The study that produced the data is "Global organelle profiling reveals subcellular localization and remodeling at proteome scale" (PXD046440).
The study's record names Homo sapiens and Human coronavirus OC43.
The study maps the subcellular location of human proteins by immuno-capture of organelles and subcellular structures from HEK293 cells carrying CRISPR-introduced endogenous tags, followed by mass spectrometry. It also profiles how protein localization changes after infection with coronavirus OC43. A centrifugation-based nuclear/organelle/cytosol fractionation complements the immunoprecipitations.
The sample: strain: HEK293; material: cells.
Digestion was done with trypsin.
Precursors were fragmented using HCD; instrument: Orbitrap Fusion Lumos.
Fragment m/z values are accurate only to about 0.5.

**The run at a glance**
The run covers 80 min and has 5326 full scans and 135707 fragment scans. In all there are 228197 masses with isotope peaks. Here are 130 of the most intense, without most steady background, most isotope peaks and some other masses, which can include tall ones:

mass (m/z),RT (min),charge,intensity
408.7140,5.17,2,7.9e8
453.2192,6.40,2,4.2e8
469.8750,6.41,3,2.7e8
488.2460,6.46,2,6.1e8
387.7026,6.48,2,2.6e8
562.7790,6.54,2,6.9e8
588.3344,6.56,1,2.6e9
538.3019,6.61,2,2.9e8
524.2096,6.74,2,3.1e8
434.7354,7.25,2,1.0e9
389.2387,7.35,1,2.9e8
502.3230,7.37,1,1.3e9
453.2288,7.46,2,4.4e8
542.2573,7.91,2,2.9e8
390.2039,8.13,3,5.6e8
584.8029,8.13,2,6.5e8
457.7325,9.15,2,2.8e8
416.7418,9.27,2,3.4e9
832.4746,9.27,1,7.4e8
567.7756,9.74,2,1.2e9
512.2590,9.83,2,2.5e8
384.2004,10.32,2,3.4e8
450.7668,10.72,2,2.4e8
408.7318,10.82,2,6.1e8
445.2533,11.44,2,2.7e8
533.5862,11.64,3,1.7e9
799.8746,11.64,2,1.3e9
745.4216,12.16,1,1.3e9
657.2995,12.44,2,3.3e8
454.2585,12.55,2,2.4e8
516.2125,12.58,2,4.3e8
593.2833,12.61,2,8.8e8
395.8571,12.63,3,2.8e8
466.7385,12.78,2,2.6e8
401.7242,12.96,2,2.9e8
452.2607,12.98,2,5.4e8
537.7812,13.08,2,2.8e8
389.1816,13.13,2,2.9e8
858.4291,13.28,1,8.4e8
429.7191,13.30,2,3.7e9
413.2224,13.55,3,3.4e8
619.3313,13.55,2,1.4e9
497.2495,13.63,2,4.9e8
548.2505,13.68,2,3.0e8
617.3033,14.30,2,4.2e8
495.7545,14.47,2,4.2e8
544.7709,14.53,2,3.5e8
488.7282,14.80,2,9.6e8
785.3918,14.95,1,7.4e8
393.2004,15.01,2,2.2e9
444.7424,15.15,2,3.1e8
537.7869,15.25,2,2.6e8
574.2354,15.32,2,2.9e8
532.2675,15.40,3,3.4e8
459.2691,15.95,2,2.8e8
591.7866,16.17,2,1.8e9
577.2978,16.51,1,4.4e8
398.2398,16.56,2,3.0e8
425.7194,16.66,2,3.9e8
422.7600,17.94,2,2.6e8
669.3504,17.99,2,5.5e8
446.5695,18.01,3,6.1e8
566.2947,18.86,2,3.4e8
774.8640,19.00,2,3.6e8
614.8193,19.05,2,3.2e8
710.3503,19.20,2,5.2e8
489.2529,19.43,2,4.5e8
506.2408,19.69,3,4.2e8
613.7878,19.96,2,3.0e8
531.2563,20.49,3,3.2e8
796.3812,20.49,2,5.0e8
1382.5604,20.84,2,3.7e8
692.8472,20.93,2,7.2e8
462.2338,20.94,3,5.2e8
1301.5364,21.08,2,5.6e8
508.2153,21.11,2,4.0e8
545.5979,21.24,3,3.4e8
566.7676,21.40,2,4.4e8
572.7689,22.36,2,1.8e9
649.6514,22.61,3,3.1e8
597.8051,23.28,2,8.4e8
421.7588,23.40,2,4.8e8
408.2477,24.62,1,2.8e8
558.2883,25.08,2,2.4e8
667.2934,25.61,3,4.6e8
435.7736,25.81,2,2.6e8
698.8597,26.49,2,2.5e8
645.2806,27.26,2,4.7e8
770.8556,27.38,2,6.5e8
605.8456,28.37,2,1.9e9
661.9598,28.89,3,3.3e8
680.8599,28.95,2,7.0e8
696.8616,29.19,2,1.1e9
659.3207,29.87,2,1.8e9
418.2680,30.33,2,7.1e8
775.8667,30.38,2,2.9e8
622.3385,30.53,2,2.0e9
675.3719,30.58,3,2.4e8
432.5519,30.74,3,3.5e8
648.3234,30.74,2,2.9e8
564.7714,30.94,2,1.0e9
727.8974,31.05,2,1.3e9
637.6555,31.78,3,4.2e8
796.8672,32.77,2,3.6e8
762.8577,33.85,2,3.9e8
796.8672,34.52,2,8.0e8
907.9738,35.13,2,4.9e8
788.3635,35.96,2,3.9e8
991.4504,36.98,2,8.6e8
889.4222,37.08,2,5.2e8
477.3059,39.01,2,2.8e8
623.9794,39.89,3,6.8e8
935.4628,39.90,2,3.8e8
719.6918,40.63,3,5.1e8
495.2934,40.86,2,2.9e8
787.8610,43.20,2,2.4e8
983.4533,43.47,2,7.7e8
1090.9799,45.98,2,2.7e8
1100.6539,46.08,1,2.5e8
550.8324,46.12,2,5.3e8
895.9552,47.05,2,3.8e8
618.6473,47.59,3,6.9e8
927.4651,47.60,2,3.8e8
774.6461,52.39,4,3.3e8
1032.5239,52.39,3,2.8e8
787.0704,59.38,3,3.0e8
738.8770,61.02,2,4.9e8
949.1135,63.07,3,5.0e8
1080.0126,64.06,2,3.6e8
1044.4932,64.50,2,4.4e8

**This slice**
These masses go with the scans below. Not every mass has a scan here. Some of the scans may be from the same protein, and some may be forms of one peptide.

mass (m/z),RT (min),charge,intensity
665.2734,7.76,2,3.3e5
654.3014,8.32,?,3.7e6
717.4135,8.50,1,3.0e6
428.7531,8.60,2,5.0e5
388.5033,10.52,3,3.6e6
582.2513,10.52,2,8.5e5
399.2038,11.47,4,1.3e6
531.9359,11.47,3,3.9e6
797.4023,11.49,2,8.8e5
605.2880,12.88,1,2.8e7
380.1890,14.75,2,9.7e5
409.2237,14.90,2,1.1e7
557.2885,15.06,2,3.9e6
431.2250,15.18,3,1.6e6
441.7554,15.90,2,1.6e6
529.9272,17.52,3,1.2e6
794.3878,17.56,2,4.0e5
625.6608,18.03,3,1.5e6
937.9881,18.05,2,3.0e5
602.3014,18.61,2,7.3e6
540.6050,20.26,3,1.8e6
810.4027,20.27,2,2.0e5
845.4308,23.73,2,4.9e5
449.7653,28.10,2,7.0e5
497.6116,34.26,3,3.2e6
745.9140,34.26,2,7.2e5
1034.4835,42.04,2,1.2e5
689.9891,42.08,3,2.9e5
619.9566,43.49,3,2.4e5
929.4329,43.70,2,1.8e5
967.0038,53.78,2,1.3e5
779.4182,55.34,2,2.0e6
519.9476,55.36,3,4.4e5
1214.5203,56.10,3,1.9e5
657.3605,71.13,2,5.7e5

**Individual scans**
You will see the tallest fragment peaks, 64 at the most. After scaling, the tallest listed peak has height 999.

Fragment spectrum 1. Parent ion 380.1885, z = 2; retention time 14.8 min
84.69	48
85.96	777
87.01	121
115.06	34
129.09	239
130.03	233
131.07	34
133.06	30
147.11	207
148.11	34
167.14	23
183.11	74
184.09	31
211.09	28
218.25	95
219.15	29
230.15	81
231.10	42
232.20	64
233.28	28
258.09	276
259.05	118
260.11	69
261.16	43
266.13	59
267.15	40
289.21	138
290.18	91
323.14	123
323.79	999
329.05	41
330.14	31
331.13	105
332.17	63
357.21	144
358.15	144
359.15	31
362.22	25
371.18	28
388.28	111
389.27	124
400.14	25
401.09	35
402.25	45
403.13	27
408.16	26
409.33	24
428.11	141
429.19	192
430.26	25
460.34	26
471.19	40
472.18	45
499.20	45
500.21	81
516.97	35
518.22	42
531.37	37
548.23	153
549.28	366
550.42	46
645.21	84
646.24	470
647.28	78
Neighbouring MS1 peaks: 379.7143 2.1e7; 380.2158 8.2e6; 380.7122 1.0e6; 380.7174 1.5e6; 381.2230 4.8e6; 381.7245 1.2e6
Proposed peptide: [Gln->pyro-Glu]-QDMAALK (confidence 95%)
Source protein: Probable cysteine--tRNA ligase, mitochondrial (CARS2, Q9HA77)
Ions assigned: L/I immonium 85.96 | y1-H2O 129.09 | y1 147.11 | b4 429.19 | b3 358.15 | y3 331.13 | b5 500.21 | a5 472.18 | y4 402.25 | b3 iso1 359.15 | b4 iso1 430.26

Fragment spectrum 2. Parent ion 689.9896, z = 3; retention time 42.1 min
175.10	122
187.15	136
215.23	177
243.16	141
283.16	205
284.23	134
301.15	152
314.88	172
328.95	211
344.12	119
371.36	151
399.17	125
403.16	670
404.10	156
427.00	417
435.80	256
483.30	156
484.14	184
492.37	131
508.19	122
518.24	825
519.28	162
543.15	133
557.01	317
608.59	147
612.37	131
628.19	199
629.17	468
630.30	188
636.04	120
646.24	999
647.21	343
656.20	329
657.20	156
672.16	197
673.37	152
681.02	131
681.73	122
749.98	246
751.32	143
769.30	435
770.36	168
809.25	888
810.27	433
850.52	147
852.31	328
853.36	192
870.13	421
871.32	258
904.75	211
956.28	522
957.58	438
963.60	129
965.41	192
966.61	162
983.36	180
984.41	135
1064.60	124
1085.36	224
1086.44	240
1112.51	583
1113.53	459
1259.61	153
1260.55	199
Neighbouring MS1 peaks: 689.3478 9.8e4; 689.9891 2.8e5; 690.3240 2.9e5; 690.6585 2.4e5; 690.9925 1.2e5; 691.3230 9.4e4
Proposed peptide: C[Carbamidomethyl]SLSHAITLEFYQDGNGR (confidence 99%)
Source protein: BOS complex subunit NOMO2 (NOMO2, Q5JPE7) (or a close relative)
Ions assigned: y6 646.24 | y7 809.25 | y5 518.24 | y4 403.16 | b10 1112.51 | y8 956.28 | y6-NH3 629.17 | b10 iso1 1113.53 | b7 769.30 | y7 iso1 810.27 | y6 iso1 647.21 | b6 656.20 | b8-H2O 852.31 | b10++ 557.01 | b8++ 435.80 | y9 1085.36 | y6-H2O or a6 628.19 | b8-H2O iso1 853.36 | b9-H2O 965.41 | b9 983.36 | b7 iso1 770.36 | y5 iso1 519.28 | y4 iso1 404.10 | b6 iso1 657.20 | b9-H2O++ 483.30 | b11 1259.61 | b7-H2O 751.32 | b9 iso1 984.41 | y9++ 543.15 | b9++ 492.37 | y1 175.10

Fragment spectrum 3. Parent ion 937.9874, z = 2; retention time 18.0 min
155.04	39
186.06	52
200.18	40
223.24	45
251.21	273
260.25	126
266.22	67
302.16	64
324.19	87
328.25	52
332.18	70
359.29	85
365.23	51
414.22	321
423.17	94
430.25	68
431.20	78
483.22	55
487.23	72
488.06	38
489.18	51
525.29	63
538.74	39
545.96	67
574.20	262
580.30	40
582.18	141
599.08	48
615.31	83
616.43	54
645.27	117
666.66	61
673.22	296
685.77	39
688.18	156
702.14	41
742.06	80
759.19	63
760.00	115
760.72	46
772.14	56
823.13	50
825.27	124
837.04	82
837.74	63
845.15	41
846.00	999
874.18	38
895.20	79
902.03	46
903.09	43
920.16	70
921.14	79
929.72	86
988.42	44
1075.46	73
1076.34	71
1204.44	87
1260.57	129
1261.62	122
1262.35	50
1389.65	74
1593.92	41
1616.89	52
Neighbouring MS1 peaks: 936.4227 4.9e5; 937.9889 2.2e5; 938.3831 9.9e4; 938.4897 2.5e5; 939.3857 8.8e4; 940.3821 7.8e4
Proposed peptide: GKPGFQGQSSSQAQQVIK (confidence 90%)
Source protein: Zinc finger and BTB domain-containing protein 21 (ZBTB21, Q9ULJ3)
Ions assigned: y12 or b13 1260.57 | y2 260.25 | y3 359.29 | b6 or y5 615.31 | y10 1075.46 | b3-NH3 266.22 | b2 186.06 | y9 988.42

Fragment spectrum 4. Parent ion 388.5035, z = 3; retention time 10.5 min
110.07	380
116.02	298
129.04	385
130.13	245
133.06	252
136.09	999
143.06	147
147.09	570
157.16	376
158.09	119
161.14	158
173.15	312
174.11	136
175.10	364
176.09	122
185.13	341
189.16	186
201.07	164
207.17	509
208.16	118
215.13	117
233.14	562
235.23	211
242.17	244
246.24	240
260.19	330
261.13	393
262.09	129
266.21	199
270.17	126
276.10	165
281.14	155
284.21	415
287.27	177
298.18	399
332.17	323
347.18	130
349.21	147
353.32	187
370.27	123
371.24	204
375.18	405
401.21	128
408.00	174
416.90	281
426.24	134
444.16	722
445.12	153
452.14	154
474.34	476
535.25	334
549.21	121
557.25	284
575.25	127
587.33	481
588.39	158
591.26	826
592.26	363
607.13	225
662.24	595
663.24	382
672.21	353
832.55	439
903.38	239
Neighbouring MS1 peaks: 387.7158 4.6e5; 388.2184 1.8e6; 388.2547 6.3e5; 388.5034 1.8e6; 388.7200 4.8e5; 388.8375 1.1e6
Proposed peptide: PYAC[Carbamidomethyl]DIC[Carbamidomethyl]HK (confidence 99%)
Source protein: Zinc finger and BTB domain-containing protein 21 (ZBTB21, Q9ULJ3)
Ions assigned: Y immonium 136.09 | y3 444.16 | y1 147.09 | a2 233.14 | y2 284.21 | b2 261.13 | H immonium 110.07 | y5 672.21 | b3 332.17 | y4 557.25 | y6++ 416.90 | y7 903.38 | b5 607.13 | y2-H2O 266.21 | y7++ 452.14 | y3 iso1 445.12 | y3-H2O 426.24

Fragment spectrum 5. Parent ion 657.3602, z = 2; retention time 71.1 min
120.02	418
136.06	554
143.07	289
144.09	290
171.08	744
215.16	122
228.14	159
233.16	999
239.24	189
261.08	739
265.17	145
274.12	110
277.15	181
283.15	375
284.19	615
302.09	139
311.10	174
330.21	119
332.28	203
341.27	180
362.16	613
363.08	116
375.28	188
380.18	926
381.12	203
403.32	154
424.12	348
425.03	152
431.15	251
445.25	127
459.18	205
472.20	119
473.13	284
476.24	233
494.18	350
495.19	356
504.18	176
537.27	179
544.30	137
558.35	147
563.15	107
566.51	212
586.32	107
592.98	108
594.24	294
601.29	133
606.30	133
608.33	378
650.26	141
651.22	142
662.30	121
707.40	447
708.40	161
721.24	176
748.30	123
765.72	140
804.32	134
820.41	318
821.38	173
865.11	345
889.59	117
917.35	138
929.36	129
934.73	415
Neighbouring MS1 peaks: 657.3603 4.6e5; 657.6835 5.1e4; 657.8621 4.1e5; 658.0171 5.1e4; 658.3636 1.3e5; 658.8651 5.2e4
Proposed peptide: VALFYLLNPYT (confidence 99%)
Source protein: GPI-anchor transamidase component PIGU (PIGU, Q9H490)
Ions assigned: y3 380.18 | b2 171.08 | b3 284.19 | y3-H2O 362.16 | Y immonium 136.06 | b6 707.40 | y2 283.15 | y4 494.18 | b7 820.41 | b5 594.24 | a2 143.07 | b4 431.15 | y3 iso1 381.12 | b7 iso1 821.38 | b6 iso1 708.40 | a4 403.32 | y3-H2O iso1 363.08

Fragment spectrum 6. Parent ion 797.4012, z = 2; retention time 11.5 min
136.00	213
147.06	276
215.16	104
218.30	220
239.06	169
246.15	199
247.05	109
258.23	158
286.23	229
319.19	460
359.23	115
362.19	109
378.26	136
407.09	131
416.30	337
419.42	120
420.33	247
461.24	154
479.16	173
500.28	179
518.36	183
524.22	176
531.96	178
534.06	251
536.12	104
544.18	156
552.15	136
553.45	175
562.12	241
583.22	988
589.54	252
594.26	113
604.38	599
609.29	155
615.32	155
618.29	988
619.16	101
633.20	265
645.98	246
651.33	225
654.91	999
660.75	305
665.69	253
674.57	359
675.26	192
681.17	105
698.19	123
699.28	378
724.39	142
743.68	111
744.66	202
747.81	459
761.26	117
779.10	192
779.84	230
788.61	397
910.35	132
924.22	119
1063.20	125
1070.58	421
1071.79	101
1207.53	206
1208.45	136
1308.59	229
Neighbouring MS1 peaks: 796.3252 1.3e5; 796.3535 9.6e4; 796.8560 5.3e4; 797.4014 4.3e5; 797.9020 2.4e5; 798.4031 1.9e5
Proposed peptide: VWTHC[Carbamidomethyl]QTQHGIVK (confidence 99%)
Source protein: Zinc finger and BTB domain-containing protein 21 (ZBTB21, Q9ULJ3)
Ions assigned: y11++ 654.91 | b10++ 618.29 | y10++ 604.38 | y12++ 747.81 | y9 1070.58 | precursor-H2O++ 788.61 | y4 416.30 | y1 147.06 | b2 286.23 | y11 1308.59 | y10 1207.53 | y2 246.15 | b4 524.22 | y5 553.45 | a2 258.23 | y10 iso1 1208.45 | y8 910.35 | y3 or a3 359.23 | y6 681.17

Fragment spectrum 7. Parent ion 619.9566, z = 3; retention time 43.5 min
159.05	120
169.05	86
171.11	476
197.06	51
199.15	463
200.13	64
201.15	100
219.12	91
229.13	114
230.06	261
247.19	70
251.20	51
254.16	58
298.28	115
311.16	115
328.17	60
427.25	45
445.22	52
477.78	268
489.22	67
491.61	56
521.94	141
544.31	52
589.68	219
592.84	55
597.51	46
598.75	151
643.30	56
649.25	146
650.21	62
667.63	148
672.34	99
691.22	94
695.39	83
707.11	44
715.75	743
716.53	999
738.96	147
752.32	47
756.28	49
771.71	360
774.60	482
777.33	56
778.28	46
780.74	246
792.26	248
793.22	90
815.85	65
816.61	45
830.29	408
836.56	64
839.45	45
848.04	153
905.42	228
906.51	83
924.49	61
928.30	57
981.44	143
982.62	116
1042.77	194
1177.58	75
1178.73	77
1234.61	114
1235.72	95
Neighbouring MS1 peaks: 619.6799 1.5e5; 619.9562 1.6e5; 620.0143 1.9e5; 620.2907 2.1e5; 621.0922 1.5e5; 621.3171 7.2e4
Proposed peptide: YM[Oxidation]ASSFLHLTSDQWR (confidence 99%)
Ions assigned: y13++ 774.60 | y6 792.26 | y7 905.42 | y14++ 848.04 | y12++ 738.96 | y8++ 521.94 | W immonium 159.05 | b2 311.16 | y5 691.22 | y6 iso1 793.22 | y11++ 695.39 | y7 iso1 906.51 | y3 489.22

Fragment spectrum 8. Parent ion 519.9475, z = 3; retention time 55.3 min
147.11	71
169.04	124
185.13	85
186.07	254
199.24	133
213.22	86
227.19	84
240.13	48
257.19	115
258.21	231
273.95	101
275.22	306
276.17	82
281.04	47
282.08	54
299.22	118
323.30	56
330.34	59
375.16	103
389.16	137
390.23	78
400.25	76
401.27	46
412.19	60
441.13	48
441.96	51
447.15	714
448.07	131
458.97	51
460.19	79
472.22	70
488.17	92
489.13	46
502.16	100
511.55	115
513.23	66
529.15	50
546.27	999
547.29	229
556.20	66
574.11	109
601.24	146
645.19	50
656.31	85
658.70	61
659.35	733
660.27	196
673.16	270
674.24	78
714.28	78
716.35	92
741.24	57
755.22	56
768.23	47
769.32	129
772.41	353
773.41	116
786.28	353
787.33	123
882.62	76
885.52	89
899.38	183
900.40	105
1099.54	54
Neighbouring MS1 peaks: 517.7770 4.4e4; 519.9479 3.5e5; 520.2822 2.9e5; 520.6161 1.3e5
Proposed peptide: GQLC[Carbamidomethyl]DVLLIVGDQK (confidence 99%)
Source protein: Zinc finger and BTB domain-containing protein 21 (ZBTB21, Q9ULJ3)
Ions assigned: y5 546.27 | y6 659.35 | y4 447.15 | y7 772.41 | b7 786.28 | y2 275.22 | b6 673.16 | b2 186.07 | y5 iso1 547.29 | y6 iso1 660.27 | b8 899.38 | y4 iso1 448.07 | b7-NH3 769.32 | b2-NH3 169.04 | b7 iso1 787.33 | b3 299.22 | y7 iso1 773.41 | y2-H2O 257.19 | b5 574.11 | b8 iso1 900.40 | y8 885.52 | b6-NH3 656.31 | b6 iso1 674.24 | y1 147.11 | y6++ 330.34 | b3-NH3 282.08 | y10 1099.54 | y5-NH3 529.15 | b3-H2O 281.04 | b7-H2O 768.23

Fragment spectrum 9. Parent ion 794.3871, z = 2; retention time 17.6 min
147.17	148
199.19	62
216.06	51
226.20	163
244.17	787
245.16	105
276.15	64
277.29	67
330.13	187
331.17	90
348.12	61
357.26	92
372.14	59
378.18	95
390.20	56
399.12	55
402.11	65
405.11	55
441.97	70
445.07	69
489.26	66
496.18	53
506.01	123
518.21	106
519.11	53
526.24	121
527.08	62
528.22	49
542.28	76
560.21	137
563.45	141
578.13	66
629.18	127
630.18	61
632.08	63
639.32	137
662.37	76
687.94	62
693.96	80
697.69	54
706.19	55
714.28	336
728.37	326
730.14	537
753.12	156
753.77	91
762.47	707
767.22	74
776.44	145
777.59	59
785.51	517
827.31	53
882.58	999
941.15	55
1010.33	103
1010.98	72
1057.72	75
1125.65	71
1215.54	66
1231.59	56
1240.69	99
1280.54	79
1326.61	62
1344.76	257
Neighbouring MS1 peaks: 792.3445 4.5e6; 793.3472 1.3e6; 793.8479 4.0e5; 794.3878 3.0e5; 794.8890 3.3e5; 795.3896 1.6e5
Proposed peptide: EAM[Oxidation]DDKPGVSGQLPK (confidence 99%)
Source protein: Zinc finger and BTB domain-containing protein 21 (ZBTB21, Q9ULJ3)
Ions assigned: y9 882.58 | y2 244.17 | y14++ 730.14 | y7 728.37 | b13 1344.76 | b3-H2O 330.13 | y2-H2O 226.20 | y1 147.17 | y11++ 563.45 | b5-H2O 560.21 | y10++ 506.01 | y12 1240.69 | y3 357.26 | y5 542.28 | y11 1125.65 | y9++ 441.97 | b4-H2O 445.07 | b5 578.13 | b13-H2O 1326.61 | b3 348.12 | b12 1231.59 | b6 706.19

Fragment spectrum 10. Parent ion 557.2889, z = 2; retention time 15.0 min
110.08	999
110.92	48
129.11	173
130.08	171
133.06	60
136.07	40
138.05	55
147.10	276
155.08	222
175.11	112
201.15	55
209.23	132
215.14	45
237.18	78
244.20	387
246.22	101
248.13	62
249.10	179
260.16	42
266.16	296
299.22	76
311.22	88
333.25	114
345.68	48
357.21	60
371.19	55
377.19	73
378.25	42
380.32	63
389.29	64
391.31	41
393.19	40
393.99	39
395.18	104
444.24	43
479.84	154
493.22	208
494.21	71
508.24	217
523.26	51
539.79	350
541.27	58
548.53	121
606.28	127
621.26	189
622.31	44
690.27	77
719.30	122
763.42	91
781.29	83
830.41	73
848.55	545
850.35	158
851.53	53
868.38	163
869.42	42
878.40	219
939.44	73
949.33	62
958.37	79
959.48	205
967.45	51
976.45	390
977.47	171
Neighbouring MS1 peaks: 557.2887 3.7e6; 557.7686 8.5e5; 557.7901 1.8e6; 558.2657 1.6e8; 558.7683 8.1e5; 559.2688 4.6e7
Proposed peptide: HQELLC[Carbamidomethyl]SVK (confidence 99%)
Source protein: Zinc finger and BTB domain-containing protein 21 (ZBTB21, Q9ULJ3)
Ions assigned: y7 848.55 | y8 976.45 | b2 266.16 | y1 147.10 | b4 508.24 | y4 493.22 | y8-NH3 959.48 | b5 621.26 | b2-NH3 249.10 | y1-H2O 129.11 | y8 iso1 977.47 | b7 868.38 | b7-H2O 850.35 | y8-H2O++ 479.84 | y5 606.28 | y6 719.30 | precursor-H2O++ 548.53 | y3 333.25 | b3 395.18 | y2 246.22 | b6-H2O 763.42 | b5++ 311.22 | b6 781.29 | a8 939.44 | b3-H2O 377.19 | y7-H2O 830.41 | y4 iso1 494.21 | b2-H2O 248.13 | b7-H2O iso1 851.53 | b8 967.45 | b5 iso1 622.31 | b7 iso1 869.42

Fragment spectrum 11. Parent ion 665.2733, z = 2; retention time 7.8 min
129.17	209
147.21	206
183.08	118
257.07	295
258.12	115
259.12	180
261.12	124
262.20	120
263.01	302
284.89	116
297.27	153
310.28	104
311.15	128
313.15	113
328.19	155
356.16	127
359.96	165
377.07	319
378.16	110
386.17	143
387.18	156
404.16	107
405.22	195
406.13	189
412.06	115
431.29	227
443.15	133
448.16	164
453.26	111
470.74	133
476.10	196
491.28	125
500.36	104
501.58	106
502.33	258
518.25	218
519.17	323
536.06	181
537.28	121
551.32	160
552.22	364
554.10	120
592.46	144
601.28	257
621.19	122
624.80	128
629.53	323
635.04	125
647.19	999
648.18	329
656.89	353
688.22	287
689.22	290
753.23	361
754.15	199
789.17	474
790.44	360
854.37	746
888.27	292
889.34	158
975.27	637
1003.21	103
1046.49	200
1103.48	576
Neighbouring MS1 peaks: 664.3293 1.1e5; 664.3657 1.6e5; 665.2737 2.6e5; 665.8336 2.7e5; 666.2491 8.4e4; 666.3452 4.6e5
Proposed peptide: M[Oxidation]DNVTGGM[Oxidation]ETSR (confidence 90%)
Source protein: Collectin-12 (COLEC12, Q5KU26)
Ions assigned: y8 854.37 | y7 753.23 | b3 377.07 | b2 263.01 | y7 iso1 754.15 | b4 476.10 | b3-NH3 359.96 | a4 448.16 | y5-H2O 621.19 | b3 iso1 378.16

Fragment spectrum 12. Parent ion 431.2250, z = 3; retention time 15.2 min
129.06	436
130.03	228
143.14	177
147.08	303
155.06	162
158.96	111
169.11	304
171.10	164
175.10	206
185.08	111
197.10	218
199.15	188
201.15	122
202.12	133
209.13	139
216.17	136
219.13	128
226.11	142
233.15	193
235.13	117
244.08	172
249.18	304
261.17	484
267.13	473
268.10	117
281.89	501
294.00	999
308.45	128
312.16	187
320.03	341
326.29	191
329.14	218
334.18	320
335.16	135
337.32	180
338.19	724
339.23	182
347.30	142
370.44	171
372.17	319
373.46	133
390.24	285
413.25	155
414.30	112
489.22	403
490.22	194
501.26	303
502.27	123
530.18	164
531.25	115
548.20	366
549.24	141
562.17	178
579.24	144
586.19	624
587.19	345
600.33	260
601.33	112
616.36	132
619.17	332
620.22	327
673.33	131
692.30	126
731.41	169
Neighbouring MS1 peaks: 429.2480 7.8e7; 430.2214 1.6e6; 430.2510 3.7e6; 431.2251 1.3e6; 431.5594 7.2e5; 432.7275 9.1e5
Proposed peptide: EHAPLASPVENK (confidence 99%)
Source protein: Zinc finger and BTB domain-containing protein 21 (ZBTB21, Q9ULJ3)
Ions assigned: b3 338.19 | y5 586.19 | y2 261.17 | b2 267.13 | y1-H2O 129.06 | y4 489.22 | b5 548.20 | b6 619.17 | y1 147.08 | y3 390.24 | y6++ 337.32 | y2-NH3 244.08 | b5 iso1 549.24 | y6 673.33

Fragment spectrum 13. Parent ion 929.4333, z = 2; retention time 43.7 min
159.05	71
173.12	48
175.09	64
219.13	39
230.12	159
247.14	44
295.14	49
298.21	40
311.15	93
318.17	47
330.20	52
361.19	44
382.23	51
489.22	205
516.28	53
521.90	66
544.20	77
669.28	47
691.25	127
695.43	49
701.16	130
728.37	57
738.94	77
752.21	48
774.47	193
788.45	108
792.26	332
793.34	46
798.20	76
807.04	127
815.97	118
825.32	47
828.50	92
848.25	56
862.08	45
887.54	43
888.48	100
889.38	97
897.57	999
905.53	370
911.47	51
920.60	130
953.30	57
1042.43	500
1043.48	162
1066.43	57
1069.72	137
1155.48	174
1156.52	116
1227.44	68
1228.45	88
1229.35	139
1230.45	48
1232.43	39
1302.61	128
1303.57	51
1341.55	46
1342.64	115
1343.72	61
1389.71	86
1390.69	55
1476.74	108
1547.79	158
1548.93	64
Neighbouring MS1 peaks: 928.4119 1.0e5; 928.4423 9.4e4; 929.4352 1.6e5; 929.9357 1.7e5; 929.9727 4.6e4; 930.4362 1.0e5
The same neutral mass as scan 7, in a different charge state and at about the same time. The peaks in common include scan 7's y3, y5, y6, y7, y8++, y11++, y12++ and y13++.
Proposed peptide: YM[Oxidation]ASSFLHLTSDQWR (confidence 99%)
Ions assigned: y8 1042.43 | y7 905.53 | y6 792.26 | y3 489.22 | y13++ 774.47 | y9 1155.48 | y8 iso1 1043.48 | y13 1547.79 | precursor-H2O++ 920.60 | y10 1302.61 | y5 691.25 | y9 iso1 1156.52 | y12 1476.74 | y7-NH3 888.48 | b2 311.15 | y11 1389.71 | y12++ 738.94 | b7-H2O 798.20 | W immonium 159.05 | y8++ 521.90 | y1 175.09 | y13 iso1 1548.93 | b8 953.30 | b9 1066.43 | y11 iso1 1390.69 | b3 382.23 | y10 iso1 1303.57 | y11++ 695.43 | y6 iso1 793.34 | a12 1341.55 | y2 361.19 | y7-H2O 887.54

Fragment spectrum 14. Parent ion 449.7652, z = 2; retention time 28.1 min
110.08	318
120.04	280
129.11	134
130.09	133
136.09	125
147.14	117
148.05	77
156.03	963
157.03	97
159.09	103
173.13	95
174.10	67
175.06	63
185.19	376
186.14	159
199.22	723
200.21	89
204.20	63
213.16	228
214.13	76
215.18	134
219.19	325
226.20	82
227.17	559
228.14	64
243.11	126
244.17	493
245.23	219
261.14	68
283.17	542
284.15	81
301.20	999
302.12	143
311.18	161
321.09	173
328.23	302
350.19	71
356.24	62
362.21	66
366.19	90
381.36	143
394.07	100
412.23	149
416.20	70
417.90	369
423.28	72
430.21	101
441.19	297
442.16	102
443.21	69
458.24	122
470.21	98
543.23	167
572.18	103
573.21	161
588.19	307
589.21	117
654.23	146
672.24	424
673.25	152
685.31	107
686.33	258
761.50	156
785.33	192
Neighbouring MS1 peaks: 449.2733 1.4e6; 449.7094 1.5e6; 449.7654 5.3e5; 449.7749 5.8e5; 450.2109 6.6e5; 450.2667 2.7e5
Proposed peptide: LLEIEPGK (confidence 99%)
Source protein: Ras-related protein Rab-39A (RAB39A, Q14964)
Ions assigned: y3 301.20 | a2 199.22 | b2 227.17 | y3-H2O 283.17 | y6 672.24 | a3 328.23 | y7 785.33 | y5 543.23 | y6 iso1 673.25 | y6-H2O 654.23 | y1-H2O 129.11 | y1 147.14 | y4 430.21 | y2 204.20 | b3 356.24

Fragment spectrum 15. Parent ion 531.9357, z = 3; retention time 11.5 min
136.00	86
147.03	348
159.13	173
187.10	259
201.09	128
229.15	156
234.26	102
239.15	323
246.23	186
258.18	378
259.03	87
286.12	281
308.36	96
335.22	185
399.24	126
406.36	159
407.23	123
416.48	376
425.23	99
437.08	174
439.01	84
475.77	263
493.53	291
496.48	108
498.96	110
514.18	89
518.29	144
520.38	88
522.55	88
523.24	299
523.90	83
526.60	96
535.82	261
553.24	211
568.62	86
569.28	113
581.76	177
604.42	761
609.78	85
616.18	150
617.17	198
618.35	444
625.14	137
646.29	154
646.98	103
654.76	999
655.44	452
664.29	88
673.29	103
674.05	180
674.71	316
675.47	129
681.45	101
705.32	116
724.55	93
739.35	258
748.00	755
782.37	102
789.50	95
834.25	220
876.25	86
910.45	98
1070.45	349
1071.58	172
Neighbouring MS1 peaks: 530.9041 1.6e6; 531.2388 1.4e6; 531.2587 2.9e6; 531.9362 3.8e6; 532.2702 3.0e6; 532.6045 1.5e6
Same neutral mass as scan 6, in a different charge state and at about the same time. Recurring here: scan 6's y2, y5, y6, y8, y9, y10++, y11++ and y12++.
Proposed peptide: VWTHC[Carbamidomethyl]QTQHGIVK (confidence 99%)
Source protein: Zinc finger and BTB domain-containing protein 21 (ZBTB21, Q9ULJ3)
Ions assigned: y11++ 654.76 | y10++ 604.42 | y12++ 748.00 | b10++ 618.35 | a2 258.18 | y9 1070.45 | y1 147.03 | b11++ 674.71 | b2 286.12 | y9++ 535.82 | y5 553.24 | y2 246.23 | W immonium 159.13 | y9 iso1 1071.58 | y2-NH3 229.15 | y4-NH3 399.24 | y7 782.37 | y6 681.45 | y8 910.45 | b12++ 724.55 | y6-NH3 664.29

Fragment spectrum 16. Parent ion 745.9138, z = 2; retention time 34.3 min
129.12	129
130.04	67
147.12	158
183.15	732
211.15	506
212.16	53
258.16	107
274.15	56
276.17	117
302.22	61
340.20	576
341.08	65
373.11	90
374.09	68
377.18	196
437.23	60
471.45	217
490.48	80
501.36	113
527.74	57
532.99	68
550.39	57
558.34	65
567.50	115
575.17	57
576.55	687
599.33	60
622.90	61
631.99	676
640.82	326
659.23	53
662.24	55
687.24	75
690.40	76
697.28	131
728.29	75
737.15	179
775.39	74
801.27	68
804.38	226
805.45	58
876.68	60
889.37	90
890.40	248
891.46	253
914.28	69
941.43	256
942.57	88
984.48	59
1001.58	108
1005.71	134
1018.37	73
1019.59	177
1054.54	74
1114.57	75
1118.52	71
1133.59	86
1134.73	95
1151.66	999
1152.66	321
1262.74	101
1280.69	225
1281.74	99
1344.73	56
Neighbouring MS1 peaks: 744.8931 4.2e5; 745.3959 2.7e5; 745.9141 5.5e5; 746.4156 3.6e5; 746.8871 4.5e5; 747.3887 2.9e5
Proposed peptide: PIEPLHNLSLTEK (confidence 99%)
Source protein: Zinc finger and BTB domain-containing protein 21 (ZBTB21, Q9ULJ3)
Ions assigned: y10 1151.66 | a2 183.15 | y10++ 576.55 | y11-H2O++ 631.99 | b3 340.20 | b2 211.15 | y11++ 640.82 | y10 iso1 1152.66 | y8 941.43 | y7 804.38 | y11 1280.69 | y8++ 471.45 | y3 377.18 | precursor-H2O++ 737.15 | y1 147.12 | y12++ 697.28 | y1-H2O 129.12 | y2 276.17 | y10-H2O++ 567.50 | b9++ 501.36 | b9 1001.58 | y2-H2O 258.16 | y11-H2O 1262.74 | y11 iso1 1281.74 | y8 iso1 942.57 | y10-H2O 1133.59 | y4 490.48 | y6 690.40 | b10 1114.57 | b6 687.24 | y9 1054.54 | b4 437.23 | b9-NH3 984.48 | y7 iso1 805.45 | b5 550.39 | y9++ 527.74 | b12 1344.73

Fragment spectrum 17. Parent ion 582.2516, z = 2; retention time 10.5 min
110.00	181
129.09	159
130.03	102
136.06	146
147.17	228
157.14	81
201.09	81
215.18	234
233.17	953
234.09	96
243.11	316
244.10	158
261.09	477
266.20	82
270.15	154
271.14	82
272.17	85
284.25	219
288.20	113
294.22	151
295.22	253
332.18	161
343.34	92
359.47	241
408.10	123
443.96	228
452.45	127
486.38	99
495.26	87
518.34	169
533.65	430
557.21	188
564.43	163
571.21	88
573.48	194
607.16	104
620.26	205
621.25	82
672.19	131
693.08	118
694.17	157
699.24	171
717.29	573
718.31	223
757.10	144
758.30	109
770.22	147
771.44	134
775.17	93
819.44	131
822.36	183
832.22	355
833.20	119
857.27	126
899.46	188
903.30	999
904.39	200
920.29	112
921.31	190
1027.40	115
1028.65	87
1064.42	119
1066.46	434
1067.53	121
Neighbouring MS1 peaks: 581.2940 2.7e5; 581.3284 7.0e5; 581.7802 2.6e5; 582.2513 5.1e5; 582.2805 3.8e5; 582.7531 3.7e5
The same neutral mass as scan 4, at another charge and at about the same time. Shared peaks include scan 4's b3, b5, y1, y2, y3, y4, y5 and y7.
Proposed peptide: PYAC[Carbamidomethyl]DIC[Carbamidomethyl]HK (confidence 99%)
Source protein: Zinc finger and BTB domain-containing protein 21 (ZBTB21, Q9ULJ3)
Ions assigned: y7 903.30 | a2 233.17 | b2 261.09 | y8 1066.46 | y8++ 533.65 | y6 832.22 | b2-H2O 243.11 | y3 443.96 | y1 147.17 | y2 284.25 | y7 iso1 904.39 | precursor-H2O++ 573.48 | y4 557.21 | H immonium 110.00 | b3 332.18 | y1-H2O 129.09 | Y immonium 136.06 | y5 672.19 | y8 iso1 1067.53 | y6 iso1 833.20 | b5 607.16 | y2-H2O 266.20

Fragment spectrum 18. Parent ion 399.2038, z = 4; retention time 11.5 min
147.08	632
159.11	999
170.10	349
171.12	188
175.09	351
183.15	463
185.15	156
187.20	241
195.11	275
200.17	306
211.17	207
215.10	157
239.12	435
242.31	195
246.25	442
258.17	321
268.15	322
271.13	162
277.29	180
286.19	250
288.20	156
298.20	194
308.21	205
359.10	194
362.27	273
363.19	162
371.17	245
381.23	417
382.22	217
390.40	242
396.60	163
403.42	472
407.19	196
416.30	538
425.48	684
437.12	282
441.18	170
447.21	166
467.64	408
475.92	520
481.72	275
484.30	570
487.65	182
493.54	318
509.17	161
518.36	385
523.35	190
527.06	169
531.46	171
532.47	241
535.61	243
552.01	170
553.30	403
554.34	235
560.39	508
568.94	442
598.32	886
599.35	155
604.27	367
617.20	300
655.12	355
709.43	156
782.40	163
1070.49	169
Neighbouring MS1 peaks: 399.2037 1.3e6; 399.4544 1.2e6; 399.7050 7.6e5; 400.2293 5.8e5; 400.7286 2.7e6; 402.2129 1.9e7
Same neutral mass as scan 15, at another charge and at about the same time. The peaks in common include that scan's b2, y1, y2, y5, y7, y9, y10++ and y11++.
Proposed peptide: VWTHC[Carbamidomethyl]QTQHGIVK (confidence 99%)
Source protein: Zinc finger and BTB domain-containing protein 21 (ZBTB21, Q9ULJ3)
Ions assigned: W immonium 159.11 | y1 147.08 | y4 416.30 | y10+++ 403.42 | y2 246.25 | y5 553.30 | y10++ 604.27 | y11++ 655.12 | b2-H2O 268.15 | a2 258.17 | y11+++ 437.12 | b2 286.19 | y3 or a3 359.10 | y5++ 277.29 | y9 1070.49 | y7 782.40

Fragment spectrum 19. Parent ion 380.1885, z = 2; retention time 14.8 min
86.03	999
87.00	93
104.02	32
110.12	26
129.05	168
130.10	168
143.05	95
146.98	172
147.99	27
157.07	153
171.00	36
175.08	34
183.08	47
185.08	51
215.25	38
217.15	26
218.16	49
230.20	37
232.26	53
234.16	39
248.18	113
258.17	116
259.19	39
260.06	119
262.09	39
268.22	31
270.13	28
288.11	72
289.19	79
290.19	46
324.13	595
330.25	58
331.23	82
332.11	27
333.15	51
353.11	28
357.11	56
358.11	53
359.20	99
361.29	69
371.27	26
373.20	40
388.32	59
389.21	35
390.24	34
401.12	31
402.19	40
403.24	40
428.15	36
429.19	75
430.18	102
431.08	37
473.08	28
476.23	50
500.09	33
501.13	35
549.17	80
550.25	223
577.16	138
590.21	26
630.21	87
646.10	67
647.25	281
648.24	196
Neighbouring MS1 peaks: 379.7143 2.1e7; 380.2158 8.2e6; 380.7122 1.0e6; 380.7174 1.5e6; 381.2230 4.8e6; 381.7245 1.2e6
Same precursor as scan 1 and at about the same time. Shared peaks include that scan's b4, b5, y1, y3 and y4.
Proposed peptide: [Gln->pyro-Glu]-QDMAALK (confidence 95%)
Source protein: Probable cysteine--tRNA ligase, mitochondrial (CARS2, Q9HA77)
Ions assigned: L/I immonium 86.03 | y1 146.98 | y1-H2O 129.05 | y2 260.06 | y6-H2O 630.21 | y3 331.23 | b4 429.19 | y4 402.19 | b5 500.09 | M immonium 104.02

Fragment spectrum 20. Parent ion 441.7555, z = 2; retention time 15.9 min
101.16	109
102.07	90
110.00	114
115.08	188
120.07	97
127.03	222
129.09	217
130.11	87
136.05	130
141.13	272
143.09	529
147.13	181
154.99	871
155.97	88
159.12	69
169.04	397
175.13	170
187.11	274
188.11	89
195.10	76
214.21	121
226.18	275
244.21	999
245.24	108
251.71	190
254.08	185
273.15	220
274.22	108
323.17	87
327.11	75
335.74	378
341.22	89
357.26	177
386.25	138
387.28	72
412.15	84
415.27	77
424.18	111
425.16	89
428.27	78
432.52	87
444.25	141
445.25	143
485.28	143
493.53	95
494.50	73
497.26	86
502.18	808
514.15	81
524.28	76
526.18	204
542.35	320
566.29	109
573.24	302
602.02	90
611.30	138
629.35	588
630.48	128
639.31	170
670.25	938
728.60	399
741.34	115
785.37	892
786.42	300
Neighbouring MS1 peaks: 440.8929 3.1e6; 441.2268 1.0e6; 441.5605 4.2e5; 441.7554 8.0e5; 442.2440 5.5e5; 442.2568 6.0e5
Relative to scan 9, this peptide measures about 705.26 Da lighter. Recurring here: that scan's y1, y2, y3, y5 and y7. Moved by the same mass: that scan's b12 to 526.18 (b6 here), b13 to 639.31 (b7 here).
Proposed peptide: PGVSGQLPK (confidence 99%)
Source protein: Zinc finger and BTB domain-containing protein 21 (ZBTB21, Q9ULJ3)
Ions assigned: y2 244.21 | y8 785.37 | b2 154.99 | y6 629.35 | y7 728.60 | y5 542.35 | y8 iso1 786.42 | a3 or y2-H2O 226.18 | a2 127.03 | y1-H2O 129.09 | b6 526.18 | b3 254.08 | y1 147.13 | y3 357.26 | b7 639.31 | y4 485.28 | y6 iso1 630.48 | b4 341.22 | b4-H2O 323.17 | y5-H2O 524.28

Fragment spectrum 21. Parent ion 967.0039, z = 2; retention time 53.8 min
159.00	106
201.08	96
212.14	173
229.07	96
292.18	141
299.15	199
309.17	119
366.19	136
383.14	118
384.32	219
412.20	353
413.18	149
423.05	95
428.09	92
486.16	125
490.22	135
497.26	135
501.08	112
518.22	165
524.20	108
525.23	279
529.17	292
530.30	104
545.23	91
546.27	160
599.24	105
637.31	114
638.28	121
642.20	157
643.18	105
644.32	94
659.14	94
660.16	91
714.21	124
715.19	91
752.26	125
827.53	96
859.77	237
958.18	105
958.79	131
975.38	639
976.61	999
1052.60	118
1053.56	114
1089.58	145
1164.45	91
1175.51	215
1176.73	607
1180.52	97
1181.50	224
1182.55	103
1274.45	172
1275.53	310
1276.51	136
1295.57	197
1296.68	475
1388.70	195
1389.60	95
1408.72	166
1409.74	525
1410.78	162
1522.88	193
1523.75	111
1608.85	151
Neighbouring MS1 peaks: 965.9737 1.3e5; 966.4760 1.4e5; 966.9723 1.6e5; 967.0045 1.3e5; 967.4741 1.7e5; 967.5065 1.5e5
Proposed peptide: PSNLLLDQSNVDITTFR (confidence 99%)
Source protein: Ephrin type-A receptor 3 (EPHA3, P29320)
Ions assigned: b13 1409.74 | b12 1296.68 | b4 412.20 | b5 525.23 | b11 1181.50 | a4 384.32 | b3 299.15 | y11 1295.57 | y12 1408.72 | b13 iso1 1410.78 | a5 497.26 | y6 752.26 | b6 638.28 | y9 1052.60 | y5 637.31 | y4 524.20 | precursor-H2O++ 958.18 | b11 iso1 1182.55 | y10 1180.52

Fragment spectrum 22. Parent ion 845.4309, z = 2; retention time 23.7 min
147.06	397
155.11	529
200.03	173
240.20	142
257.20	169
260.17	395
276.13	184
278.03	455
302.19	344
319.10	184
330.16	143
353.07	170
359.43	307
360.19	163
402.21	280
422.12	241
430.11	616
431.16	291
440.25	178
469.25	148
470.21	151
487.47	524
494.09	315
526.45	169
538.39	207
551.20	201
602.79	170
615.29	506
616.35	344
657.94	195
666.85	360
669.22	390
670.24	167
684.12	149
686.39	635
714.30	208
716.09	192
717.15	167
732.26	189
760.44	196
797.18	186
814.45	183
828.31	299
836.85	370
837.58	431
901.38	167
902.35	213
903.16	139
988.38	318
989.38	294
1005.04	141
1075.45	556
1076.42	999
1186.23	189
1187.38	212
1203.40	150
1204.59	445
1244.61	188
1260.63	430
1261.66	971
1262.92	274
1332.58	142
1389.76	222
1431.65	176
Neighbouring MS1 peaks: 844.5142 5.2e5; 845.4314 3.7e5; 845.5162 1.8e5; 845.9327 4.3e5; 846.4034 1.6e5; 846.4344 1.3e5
Compared with scan 3, the neutral mass is about 185.11 Da lighter. Recurring here: scan 3's y2, y3 and y9.
Proposed peptide: PGFQGQSSSQAQQVIK (confidence 99%)
Source protein: Zinc finger and BTB domain-containing protein 21 (ZBTB21, Q9ULJ3)
Ions assigned: y6 686.39 | b4 430.11 | y10 or b11 1075.45 | b2 155.11 | y4 487.47 | b6 or y5 615.29 | y12 1260.63 | y1 147.06 | y2 260.17 | b3 302.19 | y9 988.38 | y3 359.43 | a4 402.21 | y10++ 538.39 | y7 814.45 | y8 901.38 | b5-NH3 470.21 | b12 or y11 1203.40 | b7-H2O 684.12 | b5-H2O or y4-H2O 469.25

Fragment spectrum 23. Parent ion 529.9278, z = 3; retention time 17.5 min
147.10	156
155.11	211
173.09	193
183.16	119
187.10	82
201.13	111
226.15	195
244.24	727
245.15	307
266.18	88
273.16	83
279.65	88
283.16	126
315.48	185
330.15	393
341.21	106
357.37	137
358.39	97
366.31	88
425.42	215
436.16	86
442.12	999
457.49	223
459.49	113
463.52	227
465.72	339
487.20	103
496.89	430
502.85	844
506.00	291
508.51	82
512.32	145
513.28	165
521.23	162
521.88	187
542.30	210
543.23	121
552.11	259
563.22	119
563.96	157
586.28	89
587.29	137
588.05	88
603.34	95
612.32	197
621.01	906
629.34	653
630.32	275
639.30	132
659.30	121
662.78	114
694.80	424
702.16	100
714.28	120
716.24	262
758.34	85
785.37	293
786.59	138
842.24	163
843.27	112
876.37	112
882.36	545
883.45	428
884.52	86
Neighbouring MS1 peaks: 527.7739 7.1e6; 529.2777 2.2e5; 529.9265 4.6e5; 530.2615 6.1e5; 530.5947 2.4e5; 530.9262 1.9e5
The same neutral mass as scan 9, in a different charge state and at about the same time. Shared peaks include that scan's y1, y2, y3, y5, y9, y9++, y10++ and y11++.
Proposed peptide: EAM[Oxidation]DDKPGVSGQLPK (confidence 99%)
Source protein: Zinc finger and BTB domain-containing protein 21 (ZBTB21, Q9ULJ3)
Ions assigned: y9++ 442.12 | y12++ 621.01 | y2 244.24 | y6 629.34 | y9 882.36 | y13++ 694.80 | b3-H2O 330.15 | y8 785.37 | y10++ 506.00 | y6 iso1 630.32 | y5 542.30 | y2-H2O 226.15 | a2 173.09 | y1 147.10 | y3 357.37 | y11++ 563.22 | b2 201.13

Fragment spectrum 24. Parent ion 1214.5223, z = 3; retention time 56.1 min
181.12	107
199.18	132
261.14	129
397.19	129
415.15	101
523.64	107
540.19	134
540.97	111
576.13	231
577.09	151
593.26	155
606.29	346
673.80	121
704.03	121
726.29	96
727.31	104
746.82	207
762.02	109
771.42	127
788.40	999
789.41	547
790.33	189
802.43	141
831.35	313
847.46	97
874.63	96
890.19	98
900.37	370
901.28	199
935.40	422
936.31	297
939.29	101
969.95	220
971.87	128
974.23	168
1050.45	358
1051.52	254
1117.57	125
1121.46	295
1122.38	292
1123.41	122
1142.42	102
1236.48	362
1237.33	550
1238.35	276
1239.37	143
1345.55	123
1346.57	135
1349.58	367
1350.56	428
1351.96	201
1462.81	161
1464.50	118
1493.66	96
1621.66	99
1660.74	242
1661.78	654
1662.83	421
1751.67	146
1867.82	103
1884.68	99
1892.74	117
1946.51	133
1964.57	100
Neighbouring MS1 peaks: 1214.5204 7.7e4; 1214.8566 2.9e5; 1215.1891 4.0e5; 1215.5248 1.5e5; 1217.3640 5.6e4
Proposed peptide: VNEHGS[Phospho]PVSEDNFEEGSSPTLLDADFPDSDLNK (confidence 90%)
Source protein: Zinc finger and BTB domain-containing protein 21 (ZBTB21, Q9ULJ3)
Ions assigned: y7 788.40 | y7 iso1 789.41 | y8 935.40 | b8 900.37 | y12 1349.58 | y11 1236.48 | y9 1050.45 | b6-H3PO4 606.29 | y15++ 831.35 | y8 iso1 936.31 | y10 1121.46 | y9 iso1 1051.52 | y15 1660.74 | y5 576.13 | b13++ 746.82 | b8 iso1 901.28 | y13 1462.81 | b8-H3PO4 or b14-H2O++ 802.43 | y2 261.14 | a13 1464.50 | b17-NH3++ or b17-H2O++ 939.29 | b14 1621.66 | y16++ 874.63

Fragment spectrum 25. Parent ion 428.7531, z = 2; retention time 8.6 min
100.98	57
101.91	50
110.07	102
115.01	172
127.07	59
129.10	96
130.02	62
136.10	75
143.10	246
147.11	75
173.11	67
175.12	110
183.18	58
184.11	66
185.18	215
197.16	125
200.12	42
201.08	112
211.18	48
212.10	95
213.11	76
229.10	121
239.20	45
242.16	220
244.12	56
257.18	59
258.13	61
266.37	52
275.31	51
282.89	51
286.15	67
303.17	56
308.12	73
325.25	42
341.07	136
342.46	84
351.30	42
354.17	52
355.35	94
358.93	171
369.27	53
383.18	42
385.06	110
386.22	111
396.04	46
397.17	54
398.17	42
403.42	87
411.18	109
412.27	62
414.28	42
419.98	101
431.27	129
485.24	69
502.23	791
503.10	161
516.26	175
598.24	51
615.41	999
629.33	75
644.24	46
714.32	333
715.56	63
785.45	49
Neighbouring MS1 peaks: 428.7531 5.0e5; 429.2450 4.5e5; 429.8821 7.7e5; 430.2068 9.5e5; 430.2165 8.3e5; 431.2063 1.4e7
Proposed peptide: AAVLAQQR (confidence 99%)
Source protein: Protein Shroom1 (SHROOM1, Q2M3G4)
Ions assigned: y5 615.41 | y4 502.23 | y6 714.32 | b2 143.10 | b3 242.16 | a2 115.01 | y4 iso1 503.10 | y3 431.27 | y1 175.12 | precursor-H2O++ 419.98 | b4 355.35 | y4-NH3 485.24 | y2-NH3 286.15 | y2 303.17 | y7 785.45 | y3-NH3 414.28

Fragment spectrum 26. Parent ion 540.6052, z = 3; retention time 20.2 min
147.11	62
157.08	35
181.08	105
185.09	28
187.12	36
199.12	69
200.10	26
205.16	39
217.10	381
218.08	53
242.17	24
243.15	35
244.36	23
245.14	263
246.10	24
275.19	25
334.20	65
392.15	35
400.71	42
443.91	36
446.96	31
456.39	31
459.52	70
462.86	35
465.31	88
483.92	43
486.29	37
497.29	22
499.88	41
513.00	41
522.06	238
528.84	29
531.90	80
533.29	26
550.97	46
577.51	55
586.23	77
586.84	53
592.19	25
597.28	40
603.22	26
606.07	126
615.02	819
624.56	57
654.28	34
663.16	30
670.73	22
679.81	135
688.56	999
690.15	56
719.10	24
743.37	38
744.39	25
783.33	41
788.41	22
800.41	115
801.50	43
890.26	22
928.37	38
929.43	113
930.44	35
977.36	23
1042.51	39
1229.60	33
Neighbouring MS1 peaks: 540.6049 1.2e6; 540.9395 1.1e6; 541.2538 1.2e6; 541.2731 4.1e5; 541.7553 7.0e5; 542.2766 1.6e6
Proposed peptide: DEFGELEGTRPNKK (confidence 99%)
Source protein: Zinc finger and BTB domain-containing protein 21 (ZBTB21, Q9ULJ3)
Ions assigned: y12++ 688.56 | y11++ 615.02 | a2 217.10 | b2 245.14 | y9++ 522.06 | y12-NH3++ or y12-H2O++ 679.81 | y11-H2O++ 606.07 | y7 800.41 | y8 929.43 | y8++ 465.31 | y10++ 586.23 | y1 147.11 | y7 iso1 801.50 | y7++ 400.71 | y9 1042.51 | y6 743.37 | y4 486.29 | y8 iso1 930.44 | b3 392.15 | y2 275.19

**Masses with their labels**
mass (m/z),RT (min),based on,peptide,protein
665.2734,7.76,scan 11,M[Oxidation]DNVTGGM[Oxidation]ETSR,COLEC12
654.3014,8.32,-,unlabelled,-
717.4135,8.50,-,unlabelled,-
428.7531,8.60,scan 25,AAVLAQQR,SHROOM1
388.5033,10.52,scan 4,PYAC[Carbamidomethyl]DIC[Carbamidomethyl]HK,ZBTB21
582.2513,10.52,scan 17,PYAC[Carbamidomethyl]DIC[Carbamidomethyl]HK,ZBTB21
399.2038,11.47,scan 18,VWTHC[Carbamidomethyl]QTQHGIVK,ZBTB21
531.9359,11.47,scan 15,VWTHC[Carbamidomethyl]QTQHGIVK,ZBTB21
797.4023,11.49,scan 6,VWTHC[Carbamidomethyl]QTQHGIVK,ZBTB21
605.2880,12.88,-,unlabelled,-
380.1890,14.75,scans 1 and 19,[Gln->pyro-Glu]-QDMAALK,CARS2
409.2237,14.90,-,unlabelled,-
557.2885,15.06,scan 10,HQELLC[Carbamidomethyl]SVK,ZBTB21
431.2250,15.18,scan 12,EHAPLASPVENK,ZBTB21
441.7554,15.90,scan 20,PGVSGQLPK,ZBTB21
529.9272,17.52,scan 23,EAM[Oxidation]DDKPGVSGQLPK,ZBTB21
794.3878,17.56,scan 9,EAM[Oxidation]DDKPGVSGQLPK,ZBTB21
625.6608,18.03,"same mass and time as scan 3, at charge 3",GKPGFQGQSSSQAQQVIK,ZBTB21
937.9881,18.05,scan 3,GKPGFQGQSSSQAQQVIK,ZBTB21
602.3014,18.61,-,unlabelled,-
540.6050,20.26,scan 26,DEFGELEGTRPNKK,ZBTB21
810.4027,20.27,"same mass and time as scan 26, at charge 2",DEFGELEGTRPNKK,ZBTB21
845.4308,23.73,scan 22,PGFQGQSSSQAQQVIK,ZBTB21
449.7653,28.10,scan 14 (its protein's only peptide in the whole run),LLEIEPGK,RAB39A (rests on one peptide)
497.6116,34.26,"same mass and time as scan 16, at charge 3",PIEPLHNLSLTEK,ZBTB21
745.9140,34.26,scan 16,PIEPLHNLSLTEK,ZBTB21
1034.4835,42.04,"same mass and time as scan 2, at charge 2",C[Carbamidomethyl]SLSHAITLEFYQDGNGR,NOMO2 (or a close relative)
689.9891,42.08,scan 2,C[Carbamidomethyl]SLSHAITLEFYQDGNGR,NOMO2 (or a close relative)
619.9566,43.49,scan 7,YM[Oxidation]ASSFLHLTSDQWR,-
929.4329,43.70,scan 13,YM[Oxidation]ASSFLHLTSDQWR,-
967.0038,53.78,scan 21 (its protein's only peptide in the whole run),PSNLLLDQSNVDITTFR,EPHA3 (rests on one peptide)
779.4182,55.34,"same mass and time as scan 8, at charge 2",GQLC[Carbamidomethyl]DVLLIVGDQK,ZBTB21
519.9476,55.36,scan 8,GQLC[Carbamidomethyl]DVLLIVGDQK,ZBTB21
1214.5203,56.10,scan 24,VNEHGS[Phospho]PVSEDNFEEGSSPTLLDADFPDSDLNK,ZBTB21
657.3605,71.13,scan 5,VALFYLLNPYT,PIGU

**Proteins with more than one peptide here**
- Scans 3, 4, 6, 8, 9, 10, 12, 15, 16, 17, 18, 20, 22, 23, 24 and 26: 12 peptides of Zinc finger and BTB domain-containing protein 21 (ZBTB21, Q9ULJ3). These scans cover residues 27-40, 194-206, 250-264, 499-545, 574-582, 590-602, 642-659, 708-719 and 927-935 of its 1066 residues.